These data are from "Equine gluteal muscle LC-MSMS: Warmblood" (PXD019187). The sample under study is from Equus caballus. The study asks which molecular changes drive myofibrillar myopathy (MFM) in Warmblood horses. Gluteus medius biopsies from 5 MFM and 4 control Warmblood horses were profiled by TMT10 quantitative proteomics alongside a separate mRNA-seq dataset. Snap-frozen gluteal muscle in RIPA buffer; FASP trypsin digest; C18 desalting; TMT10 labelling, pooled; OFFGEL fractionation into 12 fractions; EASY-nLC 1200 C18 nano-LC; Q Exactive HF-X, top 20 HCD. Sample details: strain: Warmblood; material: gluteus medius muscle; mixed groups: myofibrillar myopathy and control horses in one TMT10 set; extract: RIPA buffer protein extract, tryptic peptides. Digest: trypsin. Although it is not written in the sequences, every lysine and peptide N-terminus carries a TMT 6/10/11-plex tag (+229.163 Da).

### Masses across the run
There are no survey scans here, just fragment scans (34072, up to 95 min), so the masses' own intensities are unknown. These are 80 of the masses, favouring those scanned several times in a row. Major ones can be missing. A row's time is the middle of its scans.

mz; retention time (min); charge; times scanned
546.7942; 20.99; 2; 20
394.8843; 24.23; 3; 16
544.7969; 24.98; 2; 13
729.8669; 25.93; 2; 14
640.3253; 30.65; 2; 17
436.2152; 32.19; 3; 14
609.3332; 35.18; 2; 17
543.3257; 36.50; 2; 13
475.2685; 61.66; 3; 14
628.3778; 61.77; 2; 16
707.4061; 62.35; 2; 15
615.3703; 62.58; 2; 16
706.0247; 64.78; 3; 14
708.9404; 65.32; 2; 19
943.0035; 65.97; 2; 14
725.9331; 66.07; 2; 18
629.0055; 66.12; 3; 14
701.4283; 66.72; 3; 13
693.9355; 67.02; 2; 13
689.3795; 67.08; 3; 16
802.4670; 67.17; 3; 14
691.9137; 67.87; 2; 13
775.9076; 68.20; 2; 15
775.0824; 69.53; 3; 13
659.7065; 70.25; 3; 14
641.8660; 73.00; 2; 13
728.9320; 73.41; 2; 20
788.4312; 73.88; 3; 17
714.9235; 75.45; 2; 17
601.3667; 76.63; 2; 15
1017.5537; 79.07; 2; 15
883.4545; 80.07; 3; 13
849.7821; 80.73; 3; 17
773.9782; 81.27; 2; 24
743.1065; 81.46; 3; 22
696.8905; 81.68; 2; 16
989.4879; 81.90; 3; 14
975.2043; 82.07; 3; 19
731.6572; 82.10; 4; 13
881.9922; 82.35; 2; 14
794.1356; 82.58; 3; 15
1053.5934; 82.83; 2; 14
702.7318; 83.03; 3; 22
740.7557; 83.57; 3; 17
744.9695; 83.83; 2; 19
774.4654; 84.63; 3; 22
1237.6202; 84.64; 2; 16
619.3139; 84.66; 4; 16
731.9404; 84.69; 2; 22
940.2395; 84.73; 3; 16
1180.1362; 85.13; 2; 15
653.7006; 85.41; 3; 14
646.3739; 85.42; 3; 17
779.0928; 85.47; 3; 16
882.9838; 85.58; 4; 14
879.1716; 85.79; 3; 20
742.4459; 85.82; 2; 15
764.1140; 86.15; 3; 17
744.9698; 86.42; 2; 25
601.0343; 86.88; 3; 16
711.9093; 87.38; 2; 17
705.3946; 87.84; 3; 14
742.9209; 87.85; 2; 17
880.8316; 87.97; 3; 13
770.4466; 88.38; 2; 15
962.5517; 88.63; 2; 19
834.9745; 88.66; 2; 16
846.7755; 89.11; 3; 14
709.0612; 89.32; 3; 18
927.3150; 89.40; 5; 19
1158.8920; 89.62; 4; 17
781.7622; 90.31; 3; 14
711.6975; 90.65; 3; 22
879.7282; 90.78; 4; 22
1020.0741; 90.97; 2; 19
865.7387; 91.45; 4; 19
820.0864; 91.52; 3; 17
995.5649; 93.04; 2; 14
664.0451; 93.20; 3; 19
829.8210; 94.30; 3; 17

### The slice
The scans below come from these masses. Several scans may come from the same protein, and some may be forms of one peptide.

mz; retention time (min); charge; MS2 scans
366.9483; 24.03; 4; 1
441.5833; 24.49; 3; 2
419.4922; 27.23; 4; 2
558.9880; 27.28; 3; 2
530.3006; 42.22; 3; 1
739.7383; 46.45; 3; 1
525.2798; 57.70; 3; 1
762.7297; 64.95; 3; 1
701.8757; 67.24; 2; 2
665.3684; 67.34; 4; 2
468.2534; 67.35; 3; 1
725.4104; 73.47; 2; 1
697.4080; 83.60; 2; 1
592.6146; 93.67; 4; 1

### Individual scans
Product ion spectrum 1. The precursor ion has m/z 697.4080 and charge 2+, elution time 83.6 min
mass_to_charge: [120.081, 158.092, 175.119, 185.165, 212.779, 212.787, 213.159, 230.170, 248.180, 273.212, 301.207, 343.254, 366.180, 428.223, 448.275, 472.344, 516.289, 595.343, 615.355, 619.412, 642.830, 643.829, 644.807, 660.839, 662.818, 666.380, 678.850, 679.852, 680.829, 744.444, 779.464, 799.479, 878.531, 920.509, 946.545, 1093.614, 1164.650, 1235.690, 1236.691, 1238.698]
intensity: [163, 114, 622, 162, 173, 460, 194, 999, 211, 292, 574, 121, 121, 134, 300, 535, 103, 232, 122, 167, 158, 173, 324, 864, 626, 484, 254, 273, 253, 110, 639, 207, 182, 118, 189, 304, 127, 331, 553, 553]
Interpreted peaks: y1 at 175.12; y5 at 516.29; y6 at 615.36; y8 at 799.48; y9 at 946.55; y10 at 1093.61; b1 at 301.21; b2 at 448.28; b3 at 595.34; b4 at 666.38; b5 at 779.46; b6 at 878.53; y1-NH3 at 158.09; y4-NH3 at 428.22; a1 at 273.21; int FFA at 366.18; immonium F at 120.08; intact tag at 230.17
Rank 1: AFFALVANGVR
Probability correct: 99%

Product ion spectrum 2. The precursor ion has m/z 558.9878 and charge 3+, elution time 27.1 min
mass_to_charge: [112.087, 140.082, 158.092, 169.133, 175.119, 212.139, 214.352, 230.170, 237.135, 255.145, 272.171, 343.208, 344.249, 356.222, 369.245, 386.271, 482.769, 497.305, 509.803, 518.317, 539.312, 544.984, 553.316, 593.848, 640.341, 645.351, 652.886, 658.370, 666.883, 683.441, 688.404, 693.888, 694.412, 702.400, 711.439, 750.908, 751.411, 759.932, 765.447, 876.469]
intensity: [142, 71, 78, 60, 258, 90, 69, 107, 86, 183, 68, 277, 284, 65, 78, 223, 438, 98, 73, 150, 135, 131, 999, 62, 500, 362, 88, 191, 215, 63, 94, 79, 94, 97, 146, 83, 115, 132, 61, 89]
Interpreted peaks: y1 at 175.12; y2 at 272.17; y3 at 343.21; y6 at 640.34; y9²⁺ at 482.77; y12²⁺ at 645.35; b1 at 386.27; b4 at 711.44; b4²⁺ at 356.22; b7²⁺ at 518.32; b10²⁺ at 666.88; b11²⁺ at 702.40; y1-NH3 at 158.09; y2-NH3 at 255.15; y8-NH3 at 876.47; b4-NH3 at 694.41; b5-NH3 at 765.45; b7-NH3²⁺ at 509.80; b9-NH3²⁺ at 593.85; b10-NH3²⁺ at 658.37; b11-NH3²⁺ at 693.89; a4 at 683.44; p-NH3³⁺ at 553.32; immonium R-NH3 at 112.09; intact tag at 230.17
Rank 1: RPVEAPRPAEAPR
Probability correct: 99%

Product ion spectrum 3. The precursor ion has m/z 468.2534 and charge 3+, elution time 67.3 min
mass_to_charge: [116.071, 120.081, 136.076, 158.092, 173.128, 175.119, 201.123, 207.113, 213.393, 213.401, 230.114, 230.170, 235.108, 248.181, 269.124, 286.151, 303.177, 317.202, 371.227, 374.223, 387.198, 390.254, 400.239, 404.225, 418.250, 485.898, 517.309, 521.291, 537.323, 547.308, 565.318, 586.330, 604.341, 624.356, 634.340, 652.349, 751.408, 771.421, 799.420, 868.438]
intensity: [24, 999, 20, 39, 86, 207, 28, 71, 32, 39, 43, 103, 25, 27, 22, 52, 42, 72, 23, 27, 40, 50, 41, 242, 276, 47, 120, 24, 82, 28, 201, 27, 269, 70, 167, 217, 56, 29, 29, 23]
Interpreted peaks: y1 at 175.12; y2 at 303.18; y3 at 404.23; y4 at 517.31; y5 at 604.34; y6 at 751.41; b1 at 317.20; b2 at 418.25; b3 at 565.32; b4 at 652.35; b5 at 799.42; y1-NH3 at 158.09; y2-NH3 at 286.15; y3-NH3 at 387.20; y5-H2O at 586.33; b2-H2O at 400.24; b3-H2O at 547.31; b4-H2O at 634.34; b6-H2O at 868.44; a2 at 390.25; a3 at 537.32; a4 at 624.36; a5 at 771.42; int SL-CO at 173.13; int SL at 201.12; int FS-CO at 207.11; int TQ at 230.11; int FS at 235.11; immonium F at 120.08; intact tag at 230.17
Rank 1: STFSFSLTQR
Probability correct: 99%

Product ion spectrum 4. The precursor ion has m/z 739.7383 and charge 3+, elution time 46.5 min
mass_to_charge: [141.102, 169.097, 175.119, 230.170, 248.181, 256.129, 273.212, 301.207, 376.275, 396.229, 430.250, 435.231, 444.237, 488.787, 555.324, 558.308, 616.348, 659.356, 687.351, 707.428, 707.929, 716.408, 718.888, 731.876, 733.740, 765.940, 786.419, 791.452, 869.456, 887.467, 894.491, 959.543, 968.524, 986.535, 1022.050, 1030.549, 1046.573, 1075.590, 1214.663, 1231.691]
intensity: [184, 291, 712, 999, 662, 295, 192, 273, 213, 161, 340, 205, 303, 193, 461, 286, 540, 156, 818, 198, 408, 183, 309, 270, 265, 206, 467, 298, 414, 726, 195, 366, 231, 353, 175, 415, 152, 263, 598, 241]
Interpreted peaks: y1 at 175.12; y5 at 555.32; y9²⁺ at 488.79; y12 at 1231.69; y12²⁺ at 616.35; y14²⁺ at 716.41; y15²⁺ at 765.94; y17²⁺ at 894.49; b1 at 301.21; b2 at 430.25; b3 at 558.31; b4 at 687.35; b5 at 786.42; b6 at 887.47; b7 at 986.54; b18²⁺ at 1022.05; y7-NH3 at 791.45; y7-NH3²⁺ at 396.23; y9-NH3 at 959.54; y10-NH3 at 1046.57; y12-NH3 at 1214.66; b6-H2O at 869.46; b7-H2O at 968.52; a1 at 273.21; a4 at 659.36; p-H2O³⁺ at 733.74; int PA-CO at 141.10; int PA at 169.10; int PAS at 256.13; intact tag at 230.17
Rank 1: AEQEVTVPASPAPRPPVSR
Probability correct: 99%

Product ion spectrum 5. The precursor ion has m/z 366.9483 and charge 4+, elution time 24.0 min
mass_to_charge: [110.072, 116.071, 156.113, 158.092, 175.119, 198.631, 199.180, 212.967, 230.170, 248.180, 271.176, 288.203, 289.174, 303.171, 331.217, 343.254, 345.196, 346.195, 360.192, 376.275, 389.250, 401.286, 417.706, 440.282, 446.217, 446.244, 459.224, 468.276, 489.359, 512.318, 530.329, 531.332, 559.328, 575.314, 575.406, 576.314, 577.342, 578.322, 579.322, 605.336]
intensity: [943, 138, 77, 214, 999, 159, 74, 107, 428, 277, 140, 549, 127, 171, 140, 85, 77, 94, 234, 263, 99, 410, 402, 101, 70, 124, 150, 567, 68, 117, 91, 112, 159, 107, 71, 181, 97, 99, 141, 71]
Interpreted peaks: y1 at 175.12; y2 at 288.20; y3 at 401.29; y4 at 530.33; b1 at 331.22; b2 at 468.28; b3 at 605.34; b3²⁺ at 303.17; b4²⁺ at 360.19; b5²⁺ at 417.71; y1-NH3 at 158.09; y2-NH3 at 271.18; y4-H2O at 512.32; b6-H2O²⁺ at 459.22; a2 at 440.28; a3 at 577.34; immonium H at 110.07; intact tag at 230.17
Rank 1: THHNDTELIR
Probability correct: 99%

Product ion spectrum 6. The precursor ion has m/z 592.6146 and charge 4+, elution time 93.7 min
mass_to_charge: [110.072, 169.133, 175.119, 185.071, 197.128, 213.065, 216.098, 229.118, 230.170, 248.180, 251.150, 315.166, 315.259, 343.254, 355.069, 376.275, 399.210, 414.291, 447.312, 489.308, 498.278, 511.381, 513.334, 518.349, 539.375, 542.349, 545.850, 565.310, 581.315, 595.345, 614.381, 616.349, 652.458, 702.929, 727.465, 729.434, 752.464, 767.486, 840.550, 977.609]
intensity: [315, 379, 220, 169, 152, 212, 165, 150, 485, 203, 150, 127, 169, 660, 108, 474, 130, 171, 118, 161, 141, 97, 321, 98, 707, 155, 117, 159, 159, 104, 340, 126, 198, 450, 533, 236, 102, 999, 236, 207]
Interpreted peaks: y1 at 376.28; y2 at 513.33; y3 at 614.38; y4 at 727.47; y5 at 840.55; y6 at 977.61; y6²⁺ at 489.31; y7²⁺ at 545.85; y11²⁺ at 702.93; y12²⁺ at 752.46; b1 at 343.25; b3 at 539.38; b4 at 652.46; b5 at 767.49; a1 at 315.26; a3 at 511.38; int PV-CO at 169.13; int PV at 197.13; int SGA at 216.10; int LD at 229.12; int LH at 251.15; int VSGA at 315.17; immonium H at 110.07; intact tag at 230.17
Rank 1: LPVLDPVSGAVLHILTHK
Probability correct: 99%

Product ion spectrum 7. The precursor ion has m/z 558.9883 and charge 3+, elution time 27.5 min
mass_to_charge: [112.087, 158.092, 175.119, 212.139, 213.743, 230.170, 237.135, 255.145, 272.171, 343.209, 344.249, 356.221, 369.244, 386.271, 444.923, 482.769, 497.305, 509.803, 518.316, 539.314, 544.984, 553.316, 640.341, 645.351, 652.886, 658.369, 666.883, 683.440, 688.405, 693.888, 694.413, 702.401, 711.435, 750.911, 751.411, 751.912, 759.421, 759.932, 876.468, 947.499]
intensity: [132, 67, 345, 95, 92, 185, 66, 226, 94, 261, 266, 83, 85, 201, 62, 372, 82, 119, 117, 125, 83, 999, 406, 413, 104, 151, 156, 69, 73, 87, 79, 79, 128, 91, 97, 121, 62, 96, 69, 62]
The same precursor as scan 2 and at about the same time. The peaks in common include scan 2's b10²⁺, b11²⁺, y1, y2, y3, y6, y9²⁺ and y12²⁺.
Interpreted peaks: y1 at 175.12; y2 at 272.17; y3 at 343.21; y6 at 640.34; y9²⁺ at 482.77; y12²⁺ at 645.35; b1 at 386.27; b4 at 711.44; b4²⁺ at 356.22; b7²⁺ at 518.32; b10²⁺ at 666.88; b11²⁺ at 702.40; y1-NH3 at 158.09; y2-NH3 at 255.15; y8-NH3 at 876.47; y9-NH3 at 947.50; b4-NH3 at 694.41; b7-NH3²⁺ at 509.80; b10-NH3²⁺ at 658.37; b11-NH3²⁺ at 693.89; a4 at 683.44; p-NH3³⁺ at 553.32; immonium R-NH3 at 112.09; intact tag at 230.17
Rank 1: RPVEAPRPAEAPR
Probability correct: 99%

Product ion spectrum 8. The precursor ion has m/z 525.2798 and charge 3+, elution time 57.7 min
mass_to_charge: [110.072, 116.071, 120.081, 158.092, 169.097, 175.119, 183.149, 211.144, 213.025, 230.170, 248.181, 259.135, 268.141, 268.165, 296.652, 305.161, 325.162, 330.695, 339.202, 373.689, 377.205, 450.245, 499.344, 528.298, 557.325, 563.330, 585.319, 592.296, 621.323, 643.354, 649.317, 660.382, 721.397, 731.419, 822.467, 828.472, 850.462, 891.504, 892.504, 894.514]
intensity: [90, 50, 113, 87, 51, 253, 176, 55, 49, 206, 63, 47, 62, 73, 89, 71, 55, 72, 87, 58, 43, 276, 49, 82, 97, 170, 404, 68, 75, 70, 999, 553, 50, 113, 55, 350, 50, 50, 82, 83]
Interpreted peaks: y1 at 175.12; y4 at 450.25; y5 at 563.33; y6 at 660.38; y6²⁺ at 330.70; y7 at 731.42; y8 at 828.47; b1 at 377.21; b4 at 592.30; b5 at 649.32; y1-NH3 at 158.09; y2-NH3 at 305.16; y6-NH3 at 643.35; b4-CH4SO at 528.30; b5-CH4SO at 585.32; b8-CH4SO at 850.46; a5 at 621.32; int PA at 169.10; int PL-CO at 183.15; int PL at 211.14; int PLG at 268.17; int APLG at 339.20; immonium F at 120.08; intact tag at 230.17
Rank 1: M(ox)TGGGPPAPLGAFR
Probability correct: 99%

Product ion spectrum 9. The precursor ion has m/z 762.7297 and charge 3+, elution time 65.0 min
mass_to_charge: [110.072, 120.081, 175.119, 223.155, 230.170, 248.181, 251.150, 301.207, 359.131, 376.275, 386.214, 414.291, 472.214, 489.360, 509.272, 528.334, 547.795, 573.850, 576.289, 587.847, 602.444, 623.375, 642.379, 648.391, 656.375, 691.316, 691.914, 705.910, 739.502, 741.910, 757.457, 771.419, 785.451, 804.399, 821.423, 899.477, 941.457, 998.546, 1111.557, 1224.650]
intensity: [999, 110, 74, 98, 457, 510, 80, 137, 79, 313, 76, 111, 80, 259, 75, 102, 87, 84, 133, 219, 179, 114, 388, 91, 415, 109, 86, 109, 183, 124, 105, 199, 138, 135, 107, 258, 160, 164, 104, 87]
Interpreted peaks: y1 at 175.12; b1 at 301.21; b2 at 414.29; b3 at 528.33; b5 at 771.42; b6 at 899.48; b7 at 998.55; y5-CH4SO at 576.29; y6-CH4SO at 691.32; y7-CH4SO at 804.40; y8-CH4SO at 941.46; y10-CH4SO at 1111.56; y11-CH4SO at 1224.65; immonium H at 110.07; immonium F at 120.08; intact tag at 230.17
Rank 1: ALNQDQVIAVHIDNGFM(ox)R
Probability correct: 90%

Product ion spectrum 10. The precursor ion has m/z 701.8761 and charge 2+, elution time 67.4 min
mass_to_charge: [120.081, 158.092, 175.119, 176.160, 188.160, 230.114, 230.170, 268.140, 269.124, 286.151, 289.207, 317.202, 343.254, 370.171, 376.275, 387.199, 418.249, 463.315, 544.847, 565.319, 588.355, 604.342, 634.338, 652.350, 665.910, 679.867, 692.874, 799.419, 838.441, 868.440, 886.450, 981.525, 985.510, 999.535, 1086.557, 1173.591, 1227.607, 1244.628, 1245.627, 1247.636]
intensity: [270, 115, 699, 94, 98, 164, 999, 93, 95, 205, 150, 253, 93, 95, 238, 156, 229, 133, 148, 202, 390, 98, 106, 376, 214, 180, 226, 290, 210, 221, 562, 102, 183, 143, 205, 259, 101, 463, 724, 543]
The same neutral mass as scan 3, in a different charge state and at about the same time. The peaks in common include scan 3's b1, b2, b3, b4, b5, y1 and y5.
Interpreted peaks: y1 at 175.12; y5 at 604.34; y7 at 838.44; y8 at 985.51; y9 at 1086.56; b1 at 317.20; b2 at 418.25; b3 at 565.32; b4 at 652.35; b5 at 799.42; b6 at 886.45; b7 at 999.54; y1-NH3 at 158.09; y2-NH3 at 286.15; y3-NH3 at 387.20; b4-H2O at 634.34; b6-H2O at 868.44; b7-H2O at 981.53; a1 at 289.21; p-H2O²⁺ at 692.87; int TQ at 230.11; immonium F at 120.08; intact tag at 230.17
Rank 1: STFSFSLTQR
Probability correct: 99%

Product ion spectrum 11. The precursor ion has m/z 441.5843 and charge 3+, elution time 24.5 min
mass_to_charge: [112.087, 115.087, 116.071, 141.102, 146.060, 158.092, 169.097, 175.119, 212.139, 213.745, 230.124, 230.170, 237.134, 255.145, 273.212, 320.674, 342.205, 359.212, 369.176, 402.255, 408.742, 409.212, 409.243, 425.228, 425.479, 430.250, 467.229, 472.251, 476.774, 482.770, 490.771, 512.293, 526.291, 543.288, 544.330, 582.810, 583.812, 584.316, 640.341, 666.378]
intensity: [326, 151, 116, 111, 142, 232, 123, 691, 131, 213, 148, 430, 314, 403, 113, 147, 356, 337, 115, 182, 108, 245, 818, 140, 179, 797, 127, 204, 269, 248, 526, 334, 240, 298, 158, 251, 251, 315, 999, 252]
Against scan 2, the neutral mass is about 352.21 Da lighter. The peaks in common include scan 2's y1, y6 and y9²⁺. Shifted by that mass, divided by the ion's charge: that scan's b7²⁺ to 342.21 (b4²⁺ here), b10²⁺ to 490.77 (b7²⁺ here), b11²⁺ to 526.29 (b8²⁺ here).
Interpreted peaks: y1 at 175.12; y4 at 472.25; y5 at 543.29; y6 at 640.34; y6²⁺ at 320.67; y9²⁺ at 482.77; b1 at 359.21; b2 at 430.25; b4²⁺ at 342.21; b7²⁺ at 490.77; b8²⁺ at 526.29; y1-NH3 at 158.09; y2-NH3 at 255.15; b4-NH3 at 666.38; a2 at 402.26; int AP-CO at 141.10; int AP at 169.10; int PAEA at 369.18; immonium R-NH3 at 112.09; intact tag at 230.17
Rank 1: EAPRPAEAPR
Probability correct: 99%

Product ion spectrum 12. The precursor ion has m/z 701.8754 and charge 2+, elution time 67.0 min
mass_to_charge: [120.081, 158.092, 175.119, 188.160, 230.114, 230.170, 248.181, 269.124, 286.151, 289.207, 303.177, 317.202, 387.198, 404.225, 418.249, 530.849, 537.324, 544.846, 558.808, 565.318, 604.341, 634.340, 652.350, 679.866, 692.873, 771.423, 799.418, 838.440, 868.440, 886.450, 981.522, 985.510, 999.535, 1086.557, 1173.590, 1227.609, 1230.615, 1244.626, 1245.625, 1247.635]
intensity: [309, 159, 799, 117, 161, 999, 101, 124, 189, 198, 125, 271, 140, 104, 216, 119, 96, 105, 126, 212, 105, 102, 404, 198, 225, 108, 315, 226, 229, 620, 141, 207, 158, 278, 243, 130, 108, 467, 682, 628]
Same precursor as scan 10 and at about the same time. Recurring here: that scan's b5, b6, b7, y1, y5, y7, y8 and y9.
Interpreted peaks: y1 at 175.12; y2 at 303.18; y3 at 404.23; y5 at 604.34; y7 at 838.44; y8 at 985.51; y9 at 1086.56; b1 at 317.20; b2 at 418.25; b3 at 565.32; b4 at 652.35; b5 at 799.42; b6 at 886.45; b7 at 999.54; y1-NH3 at 158.09; y2-NH3 at 286.15; y3-NH3 at 387.20; b4-H2O at 634.34; b6-H2O at 868.44; b7-H2O at 981.52; a1 at 289.21; a3 at 537.32; a5 at 771.42; p-H2O²⁺ at 692.87; int TQ at 230.11; immonium F at 120.08; intact tag at 230.17
Rank 1: STFSFSLTQR
Probability correct: 99%

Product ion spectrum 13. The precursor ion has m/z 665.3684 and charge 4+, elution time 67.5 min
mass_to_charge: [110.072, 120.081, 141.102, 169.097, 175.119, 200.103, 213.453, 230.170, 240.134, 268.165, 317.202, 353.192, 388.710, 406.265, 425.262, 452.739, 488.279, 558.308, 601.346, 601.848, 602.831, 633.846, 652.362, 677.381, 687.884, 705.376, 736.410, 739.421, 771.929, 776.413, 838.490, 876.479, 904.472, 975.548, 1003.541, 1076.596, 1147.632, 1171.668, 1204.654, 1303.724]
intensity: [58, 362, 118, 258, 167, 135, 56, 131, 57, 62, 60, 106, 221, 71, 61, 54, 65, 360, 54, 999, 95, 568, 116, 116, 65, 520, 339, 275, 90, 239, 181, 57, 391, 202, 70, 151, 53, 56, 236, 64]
Interpreted peaks: y1 at 175.12; y3 at 425.26; y6 at 739.42; y7 at 838.49; y8 at 975.55; y8²⁺ at 488.28; y9 at 1076.60; y10 at 1147.63; y11 at 1204.65; y11²⁺ at 602.83; y12 at 1303.72; y12²⁺ at 652.36; y13²⁺ at 687.88; y14²⁺ at 736.41; y15²⁺ at 771.93; b1 at 317.20; b4 at 558.31; b5 at 705.38; b6 at 776.41; b7 at 904.47; b8 at 1003.54; a5 at 677.38; a7 at 876.48; int AP-CO at 141.10; int AP at 169.10; int AQ at 200.10; int APA at 240.13; int PAV at 268.17; immonium H at 110.07; immonium F at 120.08; intact tag at 230.17
Rank 1: SPSGFAQVLAPAVGATHVSQVHIR
Probability correct: 99%

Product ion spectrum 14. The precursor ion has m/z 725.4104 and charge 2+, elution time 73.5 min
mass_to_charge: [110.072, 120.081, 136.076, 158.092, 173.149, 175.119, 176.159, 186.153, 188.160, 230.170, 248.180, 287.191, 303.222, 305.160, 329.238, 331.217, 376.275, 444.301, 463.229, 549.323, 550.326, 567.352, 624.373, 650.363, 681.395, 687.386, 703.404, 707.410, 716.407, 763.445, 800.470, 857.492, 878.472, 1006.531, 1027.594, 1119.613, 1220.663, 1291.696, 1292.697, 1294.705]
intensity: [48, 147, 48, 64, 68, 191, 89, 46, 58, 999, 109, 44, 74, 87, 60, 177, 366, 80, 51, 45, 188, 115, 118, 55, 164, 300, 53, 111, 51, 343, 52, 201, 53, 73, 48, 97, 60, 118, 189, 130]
Interpreted peaks: y1 at 175.12; y6 at 650.36; y7 at 763.45; y8 at 878.47; y9 at 1006.53; y10 at 1119.61; b1 at 331.22; b2 at 444.30; b4 at 687.39; b5 at 800.47; b6 at 857.49; b8 at 1027.59; y1-NH3 at 158.09; y2-NH3 at 305.16; y4-NH3 at 463.23; a1 at 303.22; p-H2O²⁺ at 716.41; immonium F at 120.08; intact tag at 230.17
Rank 1: TIQDLGIGTFR
Probability correct: 99%

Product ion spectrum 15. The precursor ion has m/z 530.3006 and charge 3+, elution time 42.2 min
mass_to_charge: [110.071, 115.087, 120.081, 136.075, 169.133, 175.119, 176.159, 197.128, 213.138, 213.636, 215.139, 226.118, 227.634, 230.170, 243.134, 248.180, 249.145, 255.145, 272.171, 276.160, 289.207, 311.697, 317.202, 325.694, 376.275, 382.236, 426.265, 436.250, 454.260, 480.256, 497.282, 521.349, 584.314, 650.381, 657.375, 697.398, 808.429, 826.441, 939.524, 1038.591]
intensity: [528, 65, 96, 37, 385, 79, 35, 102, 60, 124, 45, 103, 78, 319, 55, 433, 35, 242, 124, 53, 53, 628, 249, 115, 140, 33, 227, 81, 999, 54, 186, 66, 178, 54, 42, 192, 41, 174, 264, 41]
Interpreted peaks: y1 at 175.12; y2 at 272.17; y4 at 497.28; y4²⁺ at 249.15; y5 at 584.31; y6 at 697.40; y7 at 826.44; y8 at 939.52; y9 at 1038.59; b1 at 317.20; b2 at 454.26; b2²⁺ at 227.63; b3²⁺ at 276.16; b4 at 650.38; b4²⁺ at 325.69; b5²⁺ at 382.24; y2-NH3 at 255.15; y4-NH3 at 480.26; y7-H2O at 808.43; b2-H2O at 436.25; a1 at 289.21; a2 at 426.27; int PV-CO at 169.13; int PV at 197.13; int LE-CO at 215.14; int PQ at 226.12; int LE at 243.13; immonium H at 110.07; intact tag at 230.17
Rank 1: SHPVLELSPQPR
Probability correct: 99%

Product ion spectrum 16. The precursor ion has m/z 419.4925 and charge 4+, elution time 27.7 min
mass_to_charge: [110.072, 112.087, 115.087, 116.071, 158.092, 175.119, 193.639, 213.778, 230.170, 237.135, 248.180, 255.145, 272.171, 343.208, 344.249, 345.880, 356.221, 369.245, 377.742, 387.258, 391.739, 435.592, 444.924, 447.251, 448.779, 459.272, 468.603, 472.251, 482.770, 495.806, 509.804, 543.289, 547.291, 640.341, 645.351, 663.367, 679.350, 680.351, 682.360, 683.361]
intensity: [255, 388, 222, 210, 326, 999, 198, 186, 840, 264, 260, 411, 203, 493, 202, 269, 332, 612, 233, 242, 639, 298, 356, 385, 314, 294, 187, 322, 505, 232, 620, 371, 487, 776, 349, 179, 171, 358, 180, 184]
Same neutral mass as scan 2, in a different charge state. Recurring here: that scan's b4²⁺, y1, y2, y3, y6, y9²⁺ and y12²⁺.
Interpreted peaks: y1 at 175.12; y2 at 272.17; y3 at 343.21; y4 at 472.25; y5 at 543.29; y6 at 640.34; y8²⁺ at 447.25; y9²⁺ at 482.77; y10²⁺ at 547.29; y12²⁺ at 645.35; b1²⁺ at 193.64; b4²⁺ at 356.22; b5²⁺ at 391.74; b7³⁺ at 345.88; b10³⁺ at 444.92; b11³⁺ at 468.60; y1-NH3 at 158.09; y2-NH3 at 255.15; b7-NH3²⁺ at 509.80; immonium R-NH3 at 112.09; intact tag at 230.17
Rank 1: RPVEAPRPAEAPR
Probability correct: 99%

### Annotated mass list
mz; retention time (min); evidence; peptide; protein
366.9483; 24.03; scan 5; THHNDTELIR; GMPS
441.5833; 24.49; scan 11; EAPRPAEAPR; PRR33
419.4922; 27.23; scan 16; RPVEAPRPAEAPR; PRR33
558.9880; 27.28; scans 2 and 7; RPVEAPRPAEAPR; PRR33
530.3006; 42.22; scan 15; SHPVLELSPQPR; PRR33
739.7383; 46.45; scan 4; AEQEVTVPASPAPRPPVSR; PRR33
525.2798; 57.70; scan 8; M(ox)TGGGPPAPLGAFR; PRR33
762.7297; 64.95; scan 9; ALNQDQVIAVHIDNGFM(ox)R; GMPS
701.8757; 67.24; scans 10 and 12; STFSFSLTQR; PRR33
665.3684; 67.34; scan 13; SPSGFAQVLAPAVGATHVSQVHIR; PRR33
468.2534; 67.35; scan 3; STFSFSLTQR; PRR33
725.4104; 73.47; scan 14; TIQDLGIGTFR; PRKAG3
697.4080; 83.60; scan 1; AFFALVANGVR; PRKAG3
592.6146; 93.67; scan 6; LPVLDPVSGAVLHILTHK; PRKAG3

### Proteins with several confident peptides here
- Scans 1, 6 and 14: 3 peptides of Protein kinase AMP-activated non-catalytic subunit gamma 3 (PRKAG3, A0A9L0T535). These scans cover residues 215-225, 308-325 and 347-357 of its 556 residues.
- Scans 2, 3, 4, 7, 8, 10, 11, 12, 13, 15 and 16: 7 peptides of Proline rich 33 (PRR33, A0A3Q2HTQ2). These scans cover residues 118-131, 162-174, 211-220, 244-267, 447-465 and 526-537 of its 549 residues.
- Scans 5 and 9: 2 peptides of GMP synthase (glutamine-hydrolyzing) (GMPS, A0A9L0S3X9). These scans cover residues 259-276 and 390-399 of its 699 residues.